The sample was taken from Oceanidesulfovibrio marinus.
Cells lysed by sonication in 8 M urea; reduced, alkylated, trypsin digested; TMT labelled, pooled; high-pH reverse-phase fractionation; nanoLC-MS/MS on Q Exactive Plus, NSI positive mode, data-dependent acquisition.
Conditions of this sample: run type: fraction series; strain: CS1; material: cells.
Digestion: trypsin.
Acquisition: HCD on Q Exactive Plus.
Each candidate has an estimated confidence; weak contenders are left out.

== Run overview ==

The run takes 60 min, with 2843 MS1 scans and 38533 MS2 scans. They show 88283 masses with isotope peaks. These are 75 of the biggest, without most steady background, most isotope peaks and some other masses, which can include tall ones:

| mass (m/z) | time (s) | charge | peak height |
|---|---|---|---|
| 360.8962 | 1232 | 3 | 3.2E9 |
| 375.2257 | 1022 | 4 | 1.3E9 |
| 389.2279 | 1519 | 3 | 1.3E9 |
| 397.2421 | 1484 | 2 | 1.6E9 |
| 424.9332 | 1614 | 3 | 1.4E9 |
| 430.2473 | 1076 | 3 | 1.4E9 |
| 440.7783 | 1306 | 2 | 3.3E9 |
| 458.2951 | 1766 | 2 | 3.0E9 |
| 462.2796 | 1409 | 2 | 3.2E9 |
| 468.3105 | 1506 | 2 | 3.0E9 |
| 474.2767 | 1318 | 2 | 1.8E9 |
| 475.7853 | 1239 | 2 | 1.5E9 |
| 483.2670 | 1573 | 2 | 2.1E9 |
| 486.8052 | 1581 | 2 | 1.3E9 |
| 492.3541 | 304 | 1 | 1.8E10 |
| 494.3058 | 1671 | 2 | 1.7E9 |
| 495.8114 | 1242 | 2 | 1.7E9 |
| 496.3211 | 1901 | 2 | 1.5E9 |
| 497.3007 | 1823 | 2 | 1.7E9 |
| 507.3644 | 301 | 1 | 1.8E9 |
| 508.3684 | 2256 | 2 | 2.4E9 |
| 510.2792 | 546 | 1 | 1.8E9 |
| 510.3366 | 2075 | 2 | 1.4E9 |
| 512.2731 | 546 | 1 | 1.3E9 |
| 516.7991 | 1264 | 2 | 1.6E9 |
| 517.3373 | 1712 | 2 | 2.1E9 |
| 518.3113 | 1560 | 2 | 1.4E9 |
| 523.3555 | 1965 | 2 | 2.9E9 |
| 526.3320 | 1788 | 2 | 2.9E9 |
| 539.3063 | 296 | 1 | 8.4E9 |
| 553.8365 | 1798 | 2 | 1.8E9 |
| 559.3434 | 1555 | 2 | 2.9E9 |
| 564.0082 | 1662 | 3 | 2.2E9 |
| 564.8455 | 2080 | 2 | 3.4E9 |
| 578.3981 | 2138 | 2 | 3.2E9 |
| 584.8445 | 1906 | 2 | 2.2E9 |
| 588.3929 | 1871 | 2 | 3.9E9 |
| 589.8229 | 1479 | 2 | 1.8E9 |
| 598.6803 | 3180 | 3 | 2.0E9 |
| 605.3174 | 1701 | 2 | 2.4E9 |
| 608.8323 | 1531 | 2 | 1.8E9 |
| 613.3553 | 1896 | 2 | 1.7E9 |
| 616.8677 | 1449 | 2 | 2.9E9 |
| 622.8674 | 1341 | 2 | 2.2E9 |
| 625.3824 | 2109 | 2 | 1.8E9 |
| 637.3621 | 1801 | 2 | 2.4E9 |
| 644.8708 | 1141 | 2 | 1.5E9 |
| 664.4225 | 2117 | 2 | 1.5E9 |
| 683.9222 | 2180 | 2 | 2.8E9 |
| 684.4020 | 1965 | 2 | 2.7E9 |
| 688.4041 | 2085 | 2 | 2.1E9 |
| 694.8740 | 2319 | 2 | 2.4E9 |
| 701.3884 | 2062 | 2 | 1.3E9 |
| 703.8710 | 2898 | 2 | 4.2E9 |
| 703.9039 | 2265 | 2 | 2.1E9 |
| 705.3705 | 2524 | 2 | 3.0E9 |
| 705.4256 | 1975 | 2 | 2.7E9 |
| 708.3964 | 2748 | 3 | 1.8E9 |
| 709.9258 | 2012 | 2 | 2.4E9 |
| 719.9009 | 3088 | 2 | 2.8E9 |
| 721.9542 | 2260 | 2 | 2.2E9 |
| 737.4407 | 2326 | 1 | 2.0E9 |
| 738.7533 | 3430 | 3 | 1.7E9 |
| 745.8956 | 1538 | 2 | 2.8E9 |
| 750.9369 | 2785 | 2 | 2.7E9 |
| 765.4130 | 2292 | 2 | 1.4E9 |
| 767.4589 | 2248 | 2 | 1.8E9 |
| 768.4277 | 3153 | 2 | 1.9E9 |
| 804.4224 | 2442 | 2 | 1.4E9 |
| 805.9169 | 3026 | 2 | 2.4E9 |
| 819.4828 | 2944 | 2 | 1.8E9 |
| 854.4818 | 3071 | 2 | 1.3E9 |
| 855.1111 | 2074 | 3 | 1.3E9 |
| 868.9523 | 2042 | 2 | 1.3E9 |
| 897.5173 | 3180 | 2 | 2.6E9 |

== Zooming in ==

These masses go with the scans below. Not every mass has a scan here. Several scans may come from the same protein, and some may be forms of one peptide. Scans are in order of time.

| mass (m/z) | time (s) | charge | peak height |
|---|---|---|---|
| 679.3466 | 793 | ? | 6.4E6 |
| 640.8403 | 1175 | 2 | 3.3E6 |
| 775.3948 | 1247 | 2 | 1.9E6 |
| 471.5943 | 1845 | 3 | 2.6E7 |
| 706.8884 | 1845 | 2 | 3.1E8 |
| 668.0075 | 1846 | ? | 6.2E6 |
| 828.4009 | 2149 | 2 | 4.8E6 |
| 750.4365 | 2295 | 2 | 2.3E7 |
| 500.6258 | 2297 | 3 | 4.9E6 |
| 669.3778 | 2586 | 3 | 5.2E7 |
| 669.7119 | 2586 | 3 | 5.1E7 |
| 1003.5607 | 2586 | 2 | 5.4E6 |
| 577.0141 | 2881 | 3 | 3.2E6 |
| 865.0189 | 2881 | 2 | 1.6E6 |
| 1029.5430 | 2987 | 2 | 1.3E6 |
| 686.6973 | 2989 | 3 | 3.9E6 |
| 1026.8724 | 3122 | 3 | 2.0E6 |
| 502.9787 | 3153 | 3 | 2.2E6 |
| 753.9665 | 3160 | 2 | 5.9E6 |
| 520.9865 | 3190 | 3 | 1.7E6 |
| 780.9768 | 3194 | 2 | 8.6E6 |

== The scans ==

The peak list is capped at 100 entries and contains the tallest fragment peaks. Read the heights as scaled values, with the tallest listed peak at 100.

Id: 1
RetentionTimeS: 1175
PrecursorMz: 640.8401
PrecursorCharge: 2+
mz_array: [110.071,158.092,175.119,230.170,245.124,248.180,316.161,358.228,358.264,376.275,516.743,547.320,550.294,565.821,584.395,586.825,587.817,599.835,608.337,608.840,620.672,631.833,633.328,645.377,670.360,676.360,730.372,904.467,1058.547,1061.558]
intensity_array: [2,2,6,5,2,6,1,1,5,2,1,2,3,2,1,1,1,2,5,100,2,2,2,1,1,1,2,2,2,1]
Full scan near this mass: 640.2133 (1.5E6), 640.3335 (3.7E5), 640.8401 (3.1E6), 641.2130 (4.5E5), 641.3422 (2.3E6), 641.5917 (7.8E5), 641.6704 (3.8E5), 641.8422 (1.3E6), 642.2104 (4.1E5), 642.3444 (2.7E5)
Candidate: (+229.16)-M(+15.99)VEELTASR, very likely
From: Bifunctional enzyme IspD/IspF (ispD, A0ABX6NCE0)
Matched peaks: y1 175.119; y5 547.320; y6 676.360; y8 904.467; y1-NH3 158.092; y2-NH3 245.124; y3-NH3 316.161; b4-CH4SO 670.360; precursor-CH4SO 2+ 608.840; precursor-H2O 2+ 631.833; intact tag 230.170

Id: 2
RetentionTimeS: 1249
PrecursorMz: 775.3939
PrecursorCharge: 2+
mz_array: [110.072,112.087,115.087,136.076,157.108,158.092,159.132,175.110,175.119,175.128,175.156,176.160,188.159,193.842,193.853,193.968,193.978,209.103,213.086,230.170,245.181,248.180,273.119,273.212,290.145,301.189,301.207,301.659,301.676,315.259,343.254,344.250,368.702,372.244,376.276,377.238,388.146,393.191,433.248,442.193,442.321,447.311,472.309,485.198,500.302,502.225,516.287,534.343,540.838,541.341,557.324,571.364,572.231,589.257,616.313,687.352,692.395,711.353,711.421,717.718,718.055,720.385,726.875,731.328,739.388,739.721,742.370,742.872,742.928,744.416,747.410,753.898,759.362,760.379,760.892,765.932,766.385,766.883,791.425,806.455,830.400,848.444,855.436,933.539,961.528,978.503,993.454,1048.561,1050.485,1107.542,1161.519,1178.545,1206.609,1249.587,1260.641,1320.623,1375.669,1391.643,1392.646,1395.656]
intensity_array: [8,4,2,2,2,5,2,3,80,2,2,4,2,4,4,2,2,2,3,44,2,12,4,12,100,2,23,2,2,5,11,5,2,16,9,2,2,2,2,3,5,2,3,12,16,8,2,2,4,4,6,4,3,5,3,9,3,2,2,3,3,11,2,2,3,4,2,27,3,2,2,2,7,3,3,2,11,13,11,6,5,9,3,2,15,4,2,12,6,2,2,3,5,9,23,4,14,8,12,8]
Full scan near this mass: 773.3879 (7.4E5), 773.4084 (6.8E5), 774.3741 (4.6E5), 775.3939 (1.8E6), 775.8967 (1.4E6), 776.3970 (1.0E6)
Candidate: (+229.16)-AAQGYAGLSPDDR, near certain
From: histidine kinase (DQK91_02600, A0A6P1ZMT9)
Matched peaks: y1 175.119; y2 290.145; y4 502.225; y5 589.257; y7 759.362; y8 830.400; y9 993.454; y10 1050.485; y11 1178.545; y12 1249.587; b1 301.207; b2 372.244; b3 500.302; b4 557.324; b5 720.385; b6 791.425; b7 848.444; b8 961.528; b9 1048.561; b11 1260.641; b12 1375.669; y1-H2O 157.108; y1-NH3 158.092; y2-NH3 273.119; y3-NH3 388.146; y4-NH3 485.198; y5-NH3 572.231; y11-NH3 1161.519; a1 273.212; a2 344.250; a3 472.309; a5 692.395; a8 933.539; precursor-H2O 2+ 766.385; precursor-NH3 2+ 766.883; int. PD 213.086; immonium R-NH3 112.087; immonium Y 136.076; intact tag 230.170

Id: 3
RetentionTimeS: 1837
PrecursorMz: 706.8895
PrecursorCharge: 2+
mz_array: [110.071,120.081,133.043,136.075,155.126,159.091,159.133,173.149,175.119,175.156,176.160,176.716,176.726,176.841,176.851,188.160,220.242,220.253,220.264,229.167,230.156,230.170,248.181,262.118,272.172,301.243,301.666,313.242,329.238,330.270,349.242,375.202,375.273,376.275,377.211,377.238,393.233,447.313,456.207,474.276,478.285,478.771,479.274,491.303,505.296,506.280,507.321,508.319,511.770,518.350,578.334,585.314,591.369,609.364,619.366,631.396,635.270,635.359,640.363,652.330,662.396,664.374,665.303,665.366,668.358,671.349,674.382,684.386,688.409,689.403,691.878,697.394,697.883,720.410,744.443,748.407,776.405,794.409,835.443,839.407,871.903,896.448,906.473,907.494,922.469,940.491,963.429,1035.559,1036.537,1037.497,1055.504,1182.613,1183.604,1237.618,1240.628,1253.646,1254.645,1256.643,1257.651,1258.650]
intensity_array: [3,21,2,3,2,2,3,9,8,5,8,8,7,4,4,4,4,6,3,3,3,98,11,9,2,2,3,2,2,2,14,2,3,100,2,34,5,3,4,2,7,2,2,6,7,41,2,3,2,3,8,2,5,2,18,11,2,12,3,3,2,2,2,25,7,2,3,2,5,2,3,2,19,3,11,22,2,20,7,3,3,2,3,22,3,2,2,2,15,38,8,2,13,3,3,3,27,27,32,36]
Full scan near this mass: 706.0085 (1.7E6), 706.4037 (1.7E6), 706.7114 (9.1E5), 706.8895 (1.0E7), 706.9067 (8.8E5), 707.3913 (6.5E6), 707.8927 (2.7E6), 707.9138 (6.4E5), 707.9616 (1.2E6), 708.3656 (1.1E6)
Candidate: (+229.16)-FEIESSDK(+229.16), near certain
From: Cold-shock protein (DQK91_18365, A0A6P1ZFT7)
Matched peaks: y1 376.275; y2 491.303; y3 578.334; y4 665.366; y5 794.409; y6 907.494; y7 1036.537; b1 377.238; b2 506.280; b3 619.366; b4 748.407; b5 835.443; b6 922.469; b7 1037.497; y2-NH3 474.276; y5-H2O 776.405; a1 349.242; a2 478.285; a3 591.369; a4 720.410; precursor-H2O 2+ 697.883; immonium F 120.081; intact tag 230.170
Further peaks fit a co-eluting peptide: (+229.16)-FQYPEAAK(+229.16), 2+, precursor 706.40. Ions: y2 447.313; b2 505.296; y3 518.350; b3 668.358; y5 744.443; y7 1035.559

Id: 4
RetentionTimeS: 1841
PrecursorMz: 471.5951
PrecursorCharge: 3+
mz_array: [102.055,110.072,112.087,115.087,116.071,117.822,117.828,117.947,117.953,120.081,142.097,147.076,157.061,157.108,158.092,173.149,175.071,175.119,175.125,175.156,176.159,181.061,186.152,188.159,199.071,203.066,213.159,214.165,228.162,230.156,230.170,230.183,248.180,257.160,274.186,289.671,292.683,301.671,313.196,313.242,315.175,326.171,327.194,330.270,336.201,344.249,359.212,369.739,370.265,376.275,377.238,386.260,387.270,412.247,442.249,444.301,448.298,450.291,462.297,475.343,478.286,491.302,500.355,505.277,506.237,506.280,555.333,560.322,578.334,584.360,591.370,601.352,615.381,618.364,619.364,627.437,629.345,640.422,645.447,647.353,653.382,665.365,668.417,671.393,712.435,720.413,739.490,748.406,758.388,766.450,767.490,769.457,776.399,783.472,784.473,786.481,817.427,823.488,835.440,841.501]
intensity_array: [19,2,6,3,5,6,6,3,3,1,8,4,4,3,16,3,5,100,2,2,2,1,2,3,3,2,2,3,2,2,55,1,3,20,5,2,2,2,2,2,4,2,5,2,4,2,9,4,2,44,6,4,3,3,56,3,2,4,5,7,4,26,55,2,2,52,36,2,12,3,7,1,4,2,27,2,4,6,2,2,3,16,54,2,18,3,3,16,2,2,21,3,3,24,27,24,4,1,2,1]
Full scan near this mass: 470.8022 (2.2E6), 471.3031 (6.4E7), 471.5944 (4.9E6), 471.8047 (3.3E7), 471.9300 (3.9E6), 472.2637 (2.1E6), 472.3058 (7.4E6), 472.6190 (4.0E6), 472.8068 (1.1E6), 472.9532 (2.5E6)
Same neutral mass as scan 3, in a different charge state and at about the same time. Shared peaks include scan 3's b2, b3, b4, b5, y1, y2, y3 and y4.
Candidate: (+229.16)-FEIESSDK(+229.16), near certain
From: Cold-shock protein (DQK91_18365, A0A6P1ZFT7)
Matched peaks: y1 376.275; y2 491.302; y3 578.334; y3 2+ 289.671; y4 665.365; b1 377.238; b2 506.280; b3 619.364; b4 748.406; b5 835.440; y3-H2O 560.322; y4-H2O 647.353; y5-H2O 776.399; b3-H2O 601.352; b5-H2O 817.427; a2 478.286; a3 591.370; a4 720.413; immonium E 102.055; immonium F 120.081; intact tag 230.170

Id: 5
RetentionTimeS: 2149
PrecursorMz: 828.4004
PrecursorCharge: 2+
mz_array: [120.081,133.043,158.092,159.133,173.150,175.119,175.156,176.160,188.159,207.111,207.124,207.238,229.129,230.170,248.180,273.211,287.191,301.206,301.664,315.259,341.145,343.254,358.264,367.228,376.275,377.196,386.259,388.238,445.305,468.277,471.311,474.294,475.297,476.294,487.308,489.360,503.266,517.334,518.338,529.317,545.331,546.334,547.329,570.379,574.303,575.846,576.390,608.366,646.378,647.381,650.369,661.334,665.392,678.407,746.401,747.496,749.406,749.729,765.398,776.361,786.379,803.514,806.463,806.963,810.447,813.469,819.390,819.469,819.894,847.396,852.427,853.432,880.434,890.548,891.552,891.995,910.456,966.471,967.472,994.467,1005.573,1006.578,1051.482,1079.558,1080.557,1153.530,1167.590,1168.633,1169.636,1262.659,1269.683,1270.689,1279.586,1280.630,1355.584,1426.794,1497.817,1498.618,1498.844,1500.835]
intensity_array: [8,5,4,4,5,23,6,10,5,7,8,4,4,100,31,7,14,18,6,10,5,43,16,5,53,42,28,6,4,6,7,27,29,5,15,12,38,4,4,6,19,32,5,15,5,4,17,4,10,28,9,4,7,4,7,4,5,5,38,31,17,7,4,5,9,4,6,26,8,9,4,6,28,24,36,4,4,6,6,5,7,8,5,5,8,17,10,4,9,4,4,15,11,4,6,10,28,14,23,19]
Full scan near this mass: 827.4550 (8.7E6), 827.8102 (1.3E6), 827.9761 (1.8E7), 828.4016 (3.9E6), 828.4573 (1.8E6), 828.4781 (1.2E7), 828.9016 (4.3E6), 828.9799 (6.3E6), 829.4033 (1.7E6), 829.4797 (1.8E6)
Candidate: (+229.16)-ASDASDAFGLDMAR, near certain
From: Uncharacterized protein (DQK91_04315, A0A6P1ZJY2)
Matched peaks: y1 175.119; y3 377.196; y8 880.434; y11 1153.530; y13 1355.584; b1 301.206; b2 388.238; b3 503.266; b4 574.303; b5 661.334; b6 776.361; b7 847.396; b8 994.467; b9 1051.482; y1-NH3 158.092; y2-NH3 229.129; a1 273.211; a8 966.471; precursor-H2O 2+ 819.390; immonium F 120.081; intact tag 230.170; precursor-H2O 2+ 13C 819.894; a8 13C 967.472

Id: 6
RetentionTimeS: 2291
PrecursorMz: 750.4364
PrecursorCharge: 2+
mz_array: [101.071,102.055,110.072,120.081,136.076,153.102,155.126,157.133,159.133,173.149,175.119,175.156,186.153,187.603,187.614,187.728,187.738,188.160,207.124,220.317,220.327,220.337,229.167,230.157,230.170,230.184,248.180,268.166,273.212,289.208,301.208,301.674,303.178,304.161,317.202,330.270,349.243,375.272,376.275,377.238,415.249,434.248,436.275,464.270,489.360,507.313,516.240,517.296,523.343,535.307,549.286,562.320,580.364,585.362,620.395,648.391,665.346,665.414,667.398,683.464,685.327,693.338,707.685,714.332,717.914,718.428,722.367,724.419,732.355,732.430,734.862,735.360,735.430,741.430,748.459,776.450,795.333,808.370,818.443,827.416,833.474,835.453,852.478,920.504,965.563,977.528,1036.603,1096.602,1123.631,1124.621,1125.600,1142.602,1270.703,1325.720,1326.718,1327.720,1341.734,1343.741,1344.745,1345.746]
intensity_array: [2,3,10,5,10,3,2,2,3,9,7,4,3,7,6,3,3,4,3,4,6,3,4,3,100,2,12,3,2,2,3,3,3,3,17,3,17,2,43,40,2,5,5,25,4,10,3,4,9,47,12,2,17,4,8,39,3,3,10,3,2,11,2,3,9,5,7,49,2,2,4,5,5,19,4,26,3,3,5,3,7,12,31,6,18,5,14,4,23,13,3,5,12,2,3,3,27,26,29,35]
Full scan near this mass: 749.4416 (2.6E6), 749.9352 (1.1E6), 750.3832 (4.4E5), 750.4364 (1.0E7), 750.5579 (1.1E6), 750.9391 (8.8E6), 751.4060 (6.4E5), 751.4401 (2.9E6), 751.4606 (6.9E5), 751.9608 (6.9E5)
Candidate: (+229.16)-FSAIQGSGFK(+229.16), near certain
From: Cold-shock protein (DQK91_18365, A0A6P1ZFT7)
Matched peaks: y1 376.275; y2 523.343; y3 580.364; y4 667.398; y5 724.419; y6 852.478; y7 965.563; y8 1036.603; y9 1123.631; y9 2+ 562.320; b1 377.238; b2 464.270; b3 535.307; b4 648.391; b5 776.450; b6 833.474; b7 920.504; b8 977.528; y6-NH3 835.453; b3-H2O 517.296; a1 349.243; a2 436.275; a3 507.313; a4 620.395; a5 748.459; precursor-H2O 2+ 741.430; immonium Q 101.071; immonium F 120.081; intact tag 230.170

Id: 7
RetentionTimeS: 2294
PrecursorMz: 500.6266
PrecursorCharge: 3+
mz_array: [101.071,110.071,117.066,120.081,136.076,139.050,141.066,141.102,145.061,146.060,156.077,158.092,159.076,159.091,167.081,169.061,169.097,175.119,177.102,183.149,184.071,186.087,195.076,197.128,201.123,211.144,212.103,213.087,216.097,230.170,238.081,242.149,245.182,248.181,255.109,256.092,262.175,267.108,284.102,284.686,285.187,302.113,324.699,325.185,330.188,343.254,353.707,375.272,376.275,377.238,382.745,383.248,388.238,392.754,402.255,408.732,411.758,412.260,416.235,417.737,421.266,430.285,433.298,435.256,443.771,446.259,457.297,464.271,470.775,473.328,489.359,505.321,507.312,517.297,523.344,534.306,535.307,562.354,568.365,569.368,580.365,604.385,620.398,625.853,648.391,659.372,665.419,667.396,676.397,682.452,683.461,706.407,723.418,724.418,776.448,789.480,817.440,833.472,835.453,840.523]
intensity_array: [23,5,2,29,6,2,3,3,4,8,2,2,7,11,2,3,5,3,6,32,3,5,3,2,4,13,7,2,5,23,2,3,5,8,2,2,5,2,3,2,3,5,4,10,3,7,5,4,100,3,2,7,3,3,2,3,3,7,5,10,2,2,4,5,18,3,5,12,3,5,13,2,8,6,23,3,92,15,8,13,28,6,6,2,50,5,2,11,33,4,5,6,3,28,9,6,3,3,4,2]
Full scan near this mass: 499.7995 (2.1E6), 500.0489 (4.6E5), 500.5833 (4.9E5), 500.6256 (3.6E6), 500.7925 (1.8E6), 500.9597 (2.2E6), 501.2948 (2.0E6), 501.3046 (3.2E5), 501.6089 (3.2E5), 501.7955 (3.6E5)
The same neutral mass as scan 6, at another charge and at about the same time. The peaks in common include scan 6's b4, b5, b6, y1, y2, y3, y4 and y5.
Candidate: (+229.16)-FSAIQGSGFK(+229.16), near certain
From: Cold-shock protein (DQK91_18365, A0A6P1ZFT7)
Matched peaks: y1 376.275; y2 523.344; y2 2+ 262.175; y3 580.365; y4 667.396; y5 724.418; b1 377.238; b2 464.271; b3 535.307; b4 648.391; b5 776.448; b6 833.472; y3-H2O 562.354; y5-H2O 706.407; y5-H2O 2+ 353.707; y6-NH3 835.453; y6-H2O 2+ 417.737; b2-H2O 446.259; b3-H2O 517.297; a3 507.312; a4 620.398; int. GS-CO 117.066; int. SA-H2O 141.066; int. GS 145.061; int. QG-CO 158.092; int. SA 159.076; int. QG 186.087; int. IQ 242.149; immonium Q 101.071; immonium F 120.081; intact tag 230.170

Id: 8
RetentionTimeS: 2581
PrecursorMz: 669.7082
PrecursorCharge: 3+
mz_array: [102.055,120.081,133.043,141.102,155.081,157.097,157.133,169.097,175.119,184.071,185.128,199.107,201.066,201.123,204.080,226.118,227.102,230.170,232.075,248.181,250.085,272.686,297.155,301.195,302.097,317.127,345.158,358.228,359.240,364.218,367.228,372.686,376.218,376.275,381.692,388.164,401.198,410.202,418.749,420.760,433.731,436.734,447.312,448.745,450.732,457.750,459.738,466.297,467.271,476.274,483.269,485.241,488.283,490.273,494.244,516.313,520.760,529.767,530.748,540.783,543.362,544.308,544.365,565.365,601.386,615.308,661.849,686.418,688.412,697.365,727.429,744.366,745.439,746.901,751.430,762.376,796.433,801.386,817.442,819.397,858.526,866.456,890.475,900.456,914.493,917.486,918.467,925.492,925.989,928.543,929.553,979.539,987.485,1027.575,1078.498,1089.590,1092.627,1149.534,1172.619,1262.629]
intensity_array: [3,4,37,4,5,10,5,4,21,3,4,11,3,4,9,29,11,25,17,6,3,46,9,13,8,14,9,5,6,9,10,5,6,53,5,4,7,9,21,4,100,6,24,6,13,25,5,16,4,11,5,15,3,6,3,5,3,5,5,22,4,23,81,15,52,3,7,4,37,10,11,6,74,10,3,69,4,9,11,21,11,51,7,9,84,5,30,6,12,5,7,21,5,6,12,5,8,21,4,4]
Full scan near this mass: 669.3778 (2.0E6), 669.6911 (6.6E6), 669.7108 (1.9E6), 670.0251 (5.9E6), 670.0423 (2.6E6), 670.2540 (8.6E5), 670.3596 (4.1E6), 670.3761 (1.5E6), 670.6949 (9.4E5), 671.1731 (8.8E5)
Candidate: (+229.16)-HVVGEDIIPESLEIAR via the M+1 peak, near certain
From: Methyltransferase domain-containing protein (E8L03_00625, A0ABX6ND65)
Matched peaks: y1 175.119; y3 359.240; y4 488.283; y7 817.442; y8 914.493; y8 2+ 457.750; y9 1027.575; b1 367.228; b2 466.297; b3 565.365; b5 751.430; b5 2+ 376.218; b6 866.456; b6 2+ 433.731; b7 979.539; b7 2+ 490.273; b8 1092.627; y8-H2O 2+ 448.745; int. GED 302.097; immonium E 102.055; intact tag 230.170

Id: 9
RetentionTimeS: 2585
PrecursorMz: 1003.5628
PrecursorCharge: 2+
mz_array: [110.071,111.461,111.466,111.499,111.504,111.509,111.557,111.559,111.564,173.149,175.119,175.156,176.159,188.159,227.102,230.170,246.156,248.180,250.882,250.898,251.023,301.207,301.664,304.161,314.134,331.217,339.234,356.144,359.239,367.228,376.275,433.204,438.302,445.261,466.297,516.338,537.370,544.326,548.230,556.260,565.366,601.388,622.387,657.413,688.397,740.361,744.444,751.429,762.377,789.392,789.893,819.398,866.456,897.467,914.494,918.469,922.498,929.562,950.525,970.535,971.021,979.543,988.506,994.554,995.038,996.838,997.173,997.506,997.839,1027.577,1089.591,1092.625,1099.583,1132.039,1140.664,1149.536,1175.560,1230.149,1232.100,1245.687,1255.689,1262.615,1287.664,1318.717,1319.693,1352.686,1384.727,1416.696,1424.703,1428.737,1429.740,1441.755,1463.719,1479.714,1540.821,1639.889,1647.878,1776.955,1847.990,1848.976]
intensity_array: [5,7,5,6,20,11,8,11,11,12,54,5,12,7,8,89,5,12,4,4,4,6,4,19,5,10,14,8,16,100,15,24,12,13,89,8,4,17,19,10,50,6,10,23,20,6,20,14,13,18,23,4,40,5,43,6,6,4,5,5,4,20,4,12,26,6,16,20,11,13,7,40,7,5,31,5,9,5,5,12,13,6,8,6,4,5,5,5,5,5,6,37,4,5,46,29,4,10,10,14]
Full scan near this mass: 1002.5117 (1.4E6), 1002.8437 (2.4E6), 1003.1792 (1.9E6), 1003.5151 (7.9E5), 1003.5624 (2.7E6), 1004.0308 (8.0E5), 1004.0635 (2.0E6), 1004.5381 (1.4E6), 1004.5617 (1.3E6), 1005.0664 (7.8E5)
Candidate: (+229.16)-HVVGEDIIPESLEIAR, near certain
From: Methyltransferase domain-containing protein (E8L03_00625, A0ABX6ND65)
Matched peaks: y1 175.119; y2 246.156; y3 359.239; y6 688.397; y8 914.494; y9 1027.577; y10 1140.664; y11 1255.689; y12 1384.727; y13 1441.755; y14 1540.821; y15 1639.889; b1 367.228; b2 466.297; b3 565.366; b4 622.387; b5 751.429; b6 866.456; b7 979.543; b8 1092.625; b10 1318.717; b13 1647.878; y8-NH3 897.467; a1 339.234; a2 438.302; a3 537.370; precursor-H2O 2+ 994.554; precursor-NH3 2+ 995.038; int. PE 227.102; int. PES 314.134; int. PESLE 556.260; immonium H 110.071; intact tag 230.170

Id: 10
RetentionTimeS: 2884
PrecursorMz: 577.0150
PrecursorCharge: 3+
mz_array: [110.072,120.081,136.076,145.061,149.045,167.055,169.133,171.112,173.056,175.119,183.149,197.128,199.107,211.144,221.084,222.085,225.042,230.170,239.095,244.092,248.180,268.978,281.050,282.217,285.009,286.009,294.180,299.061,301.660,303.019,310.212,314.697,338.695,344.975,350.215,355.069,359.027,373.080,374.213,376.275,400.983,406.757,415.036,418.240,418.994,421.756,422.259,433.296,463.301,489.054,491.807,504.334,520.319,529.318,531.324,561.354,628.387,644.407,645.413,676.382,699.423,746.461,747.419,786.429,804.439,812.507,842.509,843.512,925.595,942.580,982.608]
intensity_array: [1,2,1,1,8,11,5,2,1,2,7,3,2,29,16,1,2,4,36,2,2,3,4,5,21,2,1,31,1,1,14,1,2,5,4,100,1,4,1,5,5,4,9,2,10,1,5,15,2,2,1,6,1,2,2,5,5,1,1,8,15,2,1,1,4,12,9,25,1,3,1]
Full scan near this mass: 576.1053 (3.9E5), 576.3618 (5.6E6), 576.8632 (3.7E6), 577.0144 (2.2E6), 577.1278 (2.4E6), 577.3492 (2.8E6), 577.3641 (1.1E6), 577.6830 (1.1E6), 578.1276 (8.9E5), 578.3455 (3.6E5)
Candidate: (+229.16)-GEIVALLGAN(+0.98)GAGK(+229.16), near certain
From: ABC transporter ATP-binding protein (DQK91_13675, A0A6P1ZGS9)
Matched peaks: y1 376.275; y2 433.296; y3 504.334; y4 561.354; y5 676.382; y5 2+ 338.695; y6 747.419; y6 2+ 374.213; y7 804.439; b3 529.318; b4 628.387; b5 699.423; b6 812.507; b7 925.595; b8 982.608; intact tag 230.170

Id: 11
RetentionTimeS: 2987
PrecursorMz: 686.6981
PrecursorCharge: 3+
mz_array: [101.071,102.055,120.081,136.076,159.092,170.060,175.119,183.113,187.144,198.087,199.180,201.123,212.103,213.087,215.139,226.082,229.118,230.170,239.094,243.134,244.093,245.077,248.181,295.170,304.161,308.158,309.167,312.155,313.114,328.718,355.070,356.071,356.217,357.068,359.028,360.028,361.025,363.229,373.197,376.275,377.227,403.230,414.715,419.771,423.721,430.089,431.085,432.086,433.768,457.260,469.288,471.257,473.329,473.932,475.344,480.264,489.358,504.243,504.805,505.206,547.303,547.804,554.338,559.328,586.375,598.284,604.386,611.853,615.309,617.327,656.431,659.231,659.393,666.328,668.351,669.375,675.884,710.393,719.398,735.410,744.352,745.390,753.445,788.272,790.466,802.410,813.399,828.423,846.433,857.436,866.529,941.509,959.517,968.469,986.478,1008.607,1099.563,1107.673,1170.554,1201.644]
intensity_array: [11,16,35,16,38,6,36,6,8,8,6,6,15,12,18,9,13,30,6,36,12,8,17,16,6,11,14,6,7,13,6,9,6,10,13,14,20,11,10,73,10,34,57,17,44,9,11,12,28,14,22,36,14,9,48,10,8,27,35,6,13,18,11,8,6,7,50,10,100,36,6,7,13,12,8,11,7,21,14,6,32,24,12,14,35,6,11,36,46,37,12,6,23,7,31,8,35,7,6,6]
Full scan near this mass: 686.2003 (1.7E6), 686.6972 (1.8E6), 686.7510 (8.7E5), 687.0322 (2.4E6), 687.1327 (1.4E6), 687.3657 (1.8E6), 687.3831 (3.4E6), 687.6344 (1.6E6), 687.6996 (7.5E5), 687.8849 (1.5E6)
Candidate: (+229.16)-NC(+57.02)IQTILELEPDVER, near certain
From: Uncharacterized protein (DQK91_06890, A0A6P1ZMG1)
Matched peaks: y1 175.119; y2 304.161; y3 403.230; y5 615.309; y5 2+ 308.158; y6 744.352; y7 857.436; y8 986.478; y9 1099.563; b2 504.243; b3 617.327; b4 745.390; b5 846.433; b6 959.517; b8 1201.644; y5-NH3 598.284; y8-H2O 968.469; b5-H2O 828.423; b6-H2O 941.509; int. PDV 312.155; int. ILE 356.217; immonium Q 101.071; immonium E 102.055; intact tag 230.170

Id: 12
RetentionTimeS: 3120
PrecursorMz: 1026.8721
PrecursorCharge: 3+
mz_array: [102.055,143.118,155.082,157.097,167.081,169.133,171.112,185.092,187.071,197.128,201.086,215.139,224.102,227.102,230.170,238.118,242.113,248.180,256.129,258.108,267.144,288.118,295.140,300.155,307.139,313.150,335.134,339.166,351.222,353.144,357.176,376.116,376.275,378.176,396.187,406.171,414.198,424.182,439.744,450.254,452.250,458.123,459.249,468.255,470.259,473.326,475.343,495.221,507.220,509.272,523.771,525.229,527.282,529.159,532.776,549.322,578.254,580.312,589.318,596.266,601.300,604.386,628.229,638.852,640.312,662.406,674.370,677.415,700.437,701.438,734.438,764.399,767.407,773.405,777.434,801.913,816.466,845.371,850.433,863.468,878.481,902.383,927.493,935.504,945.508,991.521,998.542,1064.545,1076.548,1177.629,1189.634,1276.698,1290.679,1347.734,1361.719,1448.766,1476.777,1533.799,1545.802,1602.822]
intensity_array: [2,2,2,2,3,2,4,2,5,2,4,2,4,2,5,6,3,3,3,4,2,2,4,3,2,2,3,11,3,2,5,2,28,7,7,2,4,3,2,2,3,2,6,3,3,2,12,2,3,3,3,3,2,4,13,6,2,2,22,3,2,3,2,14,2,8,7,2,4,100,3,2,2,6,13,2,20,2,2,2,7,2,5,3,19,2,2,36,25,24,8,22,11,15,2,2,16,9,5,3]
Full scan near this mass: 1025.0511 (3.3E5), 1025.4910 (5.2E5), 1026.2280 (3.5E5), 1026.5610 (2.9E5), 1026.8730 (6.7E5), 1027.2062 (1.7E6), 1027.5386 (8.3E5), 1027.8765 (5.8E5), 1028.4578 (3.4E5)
Candidate: (+229.16)-GYVLDTGEIVAEGPSATLMEDPEVK(+229.16), near certain
From: ABC transporter ATP-binding protein (DQK91_13675, A0A6P1ZGS9)
Matched peaks: y1 376.275; y2 475.343; y3 604.386; y4 701.438; y4 2+ 351.222; y5 816.466; y6 945.508; y7 1076.548; y8 1189.634; y9 1290.679; y10 1361.719; y12 1545.802; y12 2+ 773.405; y13 1602.822; y13 2+ 801.913; b2 450.254; b3 549.322; b4 662.406; b5 777.434; b6 878.481; b7 935.504; b8 1064.545; b9 1177.629; b10 1276.698; b11 1347.734; b12 1476.777; b13 1533.799; y6-H2O 927.493; y12-H2O 2+ 764.399; int. VA-CO 143.118; int. GP 155.082; int. PS-CO 157.097; int. PS-H2O 167.081; int. VA 171.112; int. PS 185.092; int. GE 187.071; int. TL-H2O 197.128; int. AE 201.086; int. TL 215.139; int. GPS-H2O 224.102; int. PE 227.102; int. PSA-H2O 238.118; int. GPS 242.113; int. PSA 256.129; int. AEG 258.108; int. TGE 288.118; int. GEI 300.155; int. GPSA 313.150; int. VAEG 357.176; int. MED 376.116; int. PSATL 470.259; int. PSATLM 601.300; immonium E 102.055; intact tag 230.170

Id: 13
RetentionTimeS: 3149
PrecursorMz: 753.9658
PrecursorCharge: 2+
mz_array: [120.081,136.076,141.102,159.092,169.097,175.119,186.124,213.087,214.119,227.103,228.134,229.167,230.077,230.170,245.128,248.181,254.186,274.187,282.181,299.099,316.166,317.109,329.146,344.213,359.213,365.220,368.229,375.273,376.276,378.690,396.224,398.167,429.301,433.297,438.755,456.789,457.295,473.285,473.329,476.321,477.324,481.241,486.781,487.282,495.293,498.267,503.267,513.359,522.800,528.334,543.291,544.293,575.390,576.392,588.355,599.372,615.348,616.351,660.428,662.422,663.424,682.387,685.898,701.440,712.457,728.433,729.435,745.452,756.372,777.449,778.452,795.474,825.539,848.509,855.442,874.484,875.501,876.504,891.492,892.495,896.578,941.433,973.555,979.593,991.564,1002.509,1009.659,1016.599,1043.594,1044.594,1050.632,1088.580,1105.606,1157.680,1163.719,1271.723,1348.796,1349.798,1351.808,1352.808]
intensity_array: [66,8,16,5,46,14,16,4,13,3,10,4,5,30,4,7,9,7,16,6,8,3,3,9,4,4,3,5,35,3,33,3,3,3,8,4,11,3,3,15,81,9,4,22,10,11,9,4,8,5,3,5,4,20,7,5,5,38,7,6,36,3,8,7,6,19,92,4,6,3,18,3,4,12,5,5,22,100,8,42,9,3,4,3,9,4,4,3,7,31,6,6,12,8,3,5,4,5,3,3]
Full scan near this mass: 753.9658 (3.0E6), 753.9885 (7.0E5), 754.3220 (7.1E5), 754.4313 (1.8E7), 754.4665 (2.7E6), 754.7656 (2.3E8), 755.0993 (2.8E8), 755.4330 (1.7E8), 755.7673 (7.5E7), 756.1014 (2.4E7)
Candidate: (+229.16)-NIAALLALPPER, very likely
From: Bifunctional enzyme IspD/IspF (ispD, A0ABX6NCE0)
Matched peaks: y1 175.119; y4 498.267; y6 682.387; y7 795.474; y9 979.593; y10 1050.632; y11 1163.719; b1 344.213; b2 457.295; b3 528.334; b4 599.372; b5 712.457; b6 825.539; b7 896.578; b8 1009.659; y4-NH3 481.241; y7-NH3 778.452; a2 429.301; precursor-NH3 2+ 745.452; intact tag 230.170
Further peaks fit a co-eluting peptide: (+229.16)-EGSLLFPAINVNDSVTK(+229.16), 3+, precursor 754.76. Ions: y1 376.276; y2 477.324; b3 503.267; y3 576.392; b4 616.351; y4 663.424; b5 729.435; b6 876.504; y6 892.495; b7 973.555; y7 991.564; b8 1044.594; y8 1105.606; b9 1157.680; b10 1271.723

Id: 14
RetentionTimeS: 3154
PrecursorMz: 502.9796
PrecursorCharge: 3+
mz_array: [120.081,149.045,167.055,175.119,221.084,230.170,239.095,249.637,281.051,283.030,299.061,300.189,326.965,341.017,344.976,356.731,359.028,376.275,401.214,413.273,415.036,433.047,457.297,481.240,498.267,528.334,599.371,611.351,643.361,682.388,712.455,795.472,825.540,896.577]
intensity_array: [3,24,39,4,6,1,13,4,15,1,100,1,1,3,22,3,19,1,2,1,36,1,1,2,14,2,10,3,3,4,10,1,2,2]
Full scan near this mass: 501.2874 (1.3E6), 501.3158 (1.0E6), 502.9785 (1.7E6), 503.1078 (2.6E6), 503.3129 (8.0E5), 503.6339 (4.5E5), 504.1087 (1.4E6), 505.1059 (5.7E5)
The same neutral mass as scan 13, at another charge and at about the same time. Recurring here: scan 13's b4, b5, b6, b7, y1, y4, y6 and y7.
Candidate: (+229.16)-NIAALLALPPER, near certain
From: Bifunctional enzyme IspD/IspF (ispD, A0ABX6NCE0)
Matched peaks: y1 175.119; y3 401.214; y4 498.267; y4 2+ 249.637; y5 611.351; y6 682.388; y7 795.472; b2 457.297; b3 528.334; b4 599.371; b5 712.455; b6 825.540; b7 896.577; y4-NH3 481.240; intact tag 230.170

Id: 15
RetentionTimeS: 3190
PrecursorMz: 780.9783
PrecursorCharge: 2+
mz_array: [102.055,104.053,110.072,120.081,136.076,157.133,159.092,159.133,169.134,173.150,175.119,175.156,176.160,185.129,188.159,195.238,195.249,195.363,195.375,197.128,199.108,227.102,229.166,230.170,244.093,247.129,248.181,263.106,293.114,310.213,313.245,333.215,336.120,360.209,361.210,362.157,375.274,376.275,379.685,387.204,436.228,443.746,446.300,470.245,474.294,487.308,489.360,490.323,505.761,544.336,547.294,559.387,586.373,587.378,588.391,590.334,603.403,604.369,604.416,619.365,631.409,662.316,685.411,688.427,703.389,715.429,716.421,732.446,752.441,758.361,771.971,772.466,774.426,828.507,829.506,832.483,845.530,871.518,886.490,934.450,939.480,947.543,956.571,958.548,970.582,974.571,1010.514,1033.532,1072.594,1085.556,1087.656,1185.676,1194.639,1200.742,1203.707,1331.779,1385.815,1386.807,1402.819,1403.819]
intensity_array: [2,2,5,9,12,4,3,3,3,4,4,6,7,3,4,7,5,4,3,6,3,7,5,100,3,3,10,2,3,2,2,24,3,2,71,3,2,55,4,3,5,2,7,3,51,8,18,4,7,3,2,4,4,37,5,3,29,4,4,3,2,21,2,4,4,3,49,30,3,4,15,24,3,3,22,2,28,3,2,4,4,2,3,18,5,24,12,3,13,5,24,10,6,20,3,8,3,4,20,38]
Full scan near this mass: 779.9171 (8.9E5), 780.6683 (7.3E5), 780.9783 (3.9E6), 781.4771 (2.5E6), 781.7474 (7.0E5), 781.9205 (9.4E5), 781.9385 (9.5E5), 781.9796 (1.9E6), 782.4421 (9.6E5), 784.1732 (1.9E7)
Candidate: (+229.16)-MLLEIENLK(+229.16), near certain
From: ABC transporter ATP-binding protein (DQK91_13675, A0A6P1ZGS9)
Matched peaks: y1 376.275; y2 489.360; y3 603.403; y4 732.446; y5 845.530; y6 974.571; y7 1087.656; y7 2+ 544.336; y8 1200.742; b1 361.210; b2 474.294; b3 587.378; b4 716.421; b5 829.506; b6 958.548; b7 1072.594; b8 1185.676; y3-NH3 586.373; y5-NH3 828.507; y6-H2O 956.571; a1 333.215; a2 446.300; a3 559.387; a4 688.427; precursor-H2O 2+ 771.971; precursor-NH3 2+ 772.466; int. EN 244.093; immonium E 102.055; immonium M 104.053; intact tag 230.170

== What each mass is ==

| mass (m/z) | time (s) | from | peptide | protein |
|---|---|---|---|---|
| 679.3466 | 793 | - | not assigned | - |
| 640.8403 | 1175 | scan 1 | (+229.16)-M(+15.99)VEELTASR | ispD |
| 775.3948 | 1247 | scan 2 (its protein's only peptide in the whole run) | (+229.16)-AAQGYAGLSPDDR | histidine kinase (A0A6P1ZMT9) (rests on one peptide) |
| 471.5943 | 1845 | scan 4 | (+229.16)-FEIESSDK(+229.16) | Cold-shock protein (A0A6P1ZFT7) |
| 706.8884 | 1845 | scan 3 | (+229.16)-FEIESSDK(+229.16) | Cold-shock protein (A0A6P1ZFT7) |
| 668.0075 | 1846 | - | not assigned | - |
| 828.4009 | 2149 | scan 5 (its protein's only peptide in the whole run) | (+229.16)-ASDASDAFGLDMAR | Uncharacterized protein (A0A6P1ZJY2) (rests on one peptide) |
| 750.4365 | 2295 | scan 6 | (+229.16)-FSAIQGSGFK(+229.16) | Cold-shock protein (A0A6P1ZFT7) |
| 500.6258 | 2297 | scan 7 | (+229.16)-FSAIQGSGFK(+229.16) | Cold-shock protein (A0A6P1ZFT7) |
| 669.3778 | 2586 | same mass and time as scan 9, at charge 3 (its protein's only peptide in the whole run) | (+229.16)-HVVGEDIIPESLEIAR | Methyltransferase domain-containing protein (A0ABX6ND65) (rests on one peptide) |
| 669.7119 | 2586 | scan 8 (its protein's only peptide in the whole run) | (+229.16)-HVVGEDIIPESLEIAR via the M+1 peak | Methyltransferase domain-containing protein (A0ABX6ND65) (rests on one peptide) |
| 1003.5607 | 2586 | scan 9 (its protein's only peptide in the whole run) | (+229.16)-HVVGEDIIPESLEIAR | Methyltransferase domain-containing protein (A0ABX6ND65) (rests on one peptide) |
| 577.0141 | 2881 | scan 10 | (+229.16)-GEIVALLGAN(+0.98)GAGK(+229.16) | ABC transporter ATP-binding protein (A0A6P1ZGS9) |
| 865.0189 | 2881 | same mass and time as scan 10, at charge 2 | (+229.16)-GEIVALLGAN(+0.98)GAGK(+229.16) | ABC transporter ATP-binding protein (A0A6P1ZGS9) |
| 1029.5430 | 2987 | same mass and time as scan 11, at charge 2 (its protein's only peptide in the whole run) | (+229.16)-NC(+57.02)IQTILELEPDVER | Uncharacterized protein (A0A6P1ZMG1) (rests on one peptide) |
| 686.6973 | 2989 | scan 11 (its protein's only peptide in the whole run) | (+229.16)-NC(+57.02)IQTILELEPDVER | Uncharacterized protein (A0A6P1ZMG1) (rests on one peptide) |
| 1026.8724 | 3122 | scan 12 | (+229.16)-GYVLDTGEIVAEGPSATLMEDPEVK(+229.16) | ABC transporter ATP-binding protein (A0A6P1ZGS9) |
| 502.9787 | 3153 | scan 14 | (+229.16)-NIAALLALPPER | ispD |
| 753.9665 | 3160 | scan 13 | (+229.16)-NIAALLALPPER | ispD |
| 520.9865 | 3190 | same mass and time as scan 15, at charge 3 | (+229.16)-MLLEIENLK(+229.16) | ABC transporter ATP-binding protein (A0A6P1ZGS9) |
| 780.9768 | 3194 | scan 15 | (+229.16)-MLLEIENLK(+229.16) | ABC transporter ATP-binding protein (A0A6P1ZGS9) |

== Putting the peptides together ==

- Scans 1, 13 and 14: 2 peptides of Bifunctional enzyme IspD/IspF (ispD, A0ABX6NCE0). These scans cover residues 69-77 and 351-362 of its 394 residues.
- Scans 3, 4, 6 and 7: 2 peptides of Cold-shock protein (DQK91_18365, A0A6P1ZFT7). These scans cover residues 31-40 and 50-57 of its 67 residues.
- Scans 10, 12 and 15: 3 peptides of ABC transporter ATP-binding protein (DQK91_13675, A0A6P1ZGS9). These scans cover residues 1-9, 28-41 and 212-236 of its 242 residues.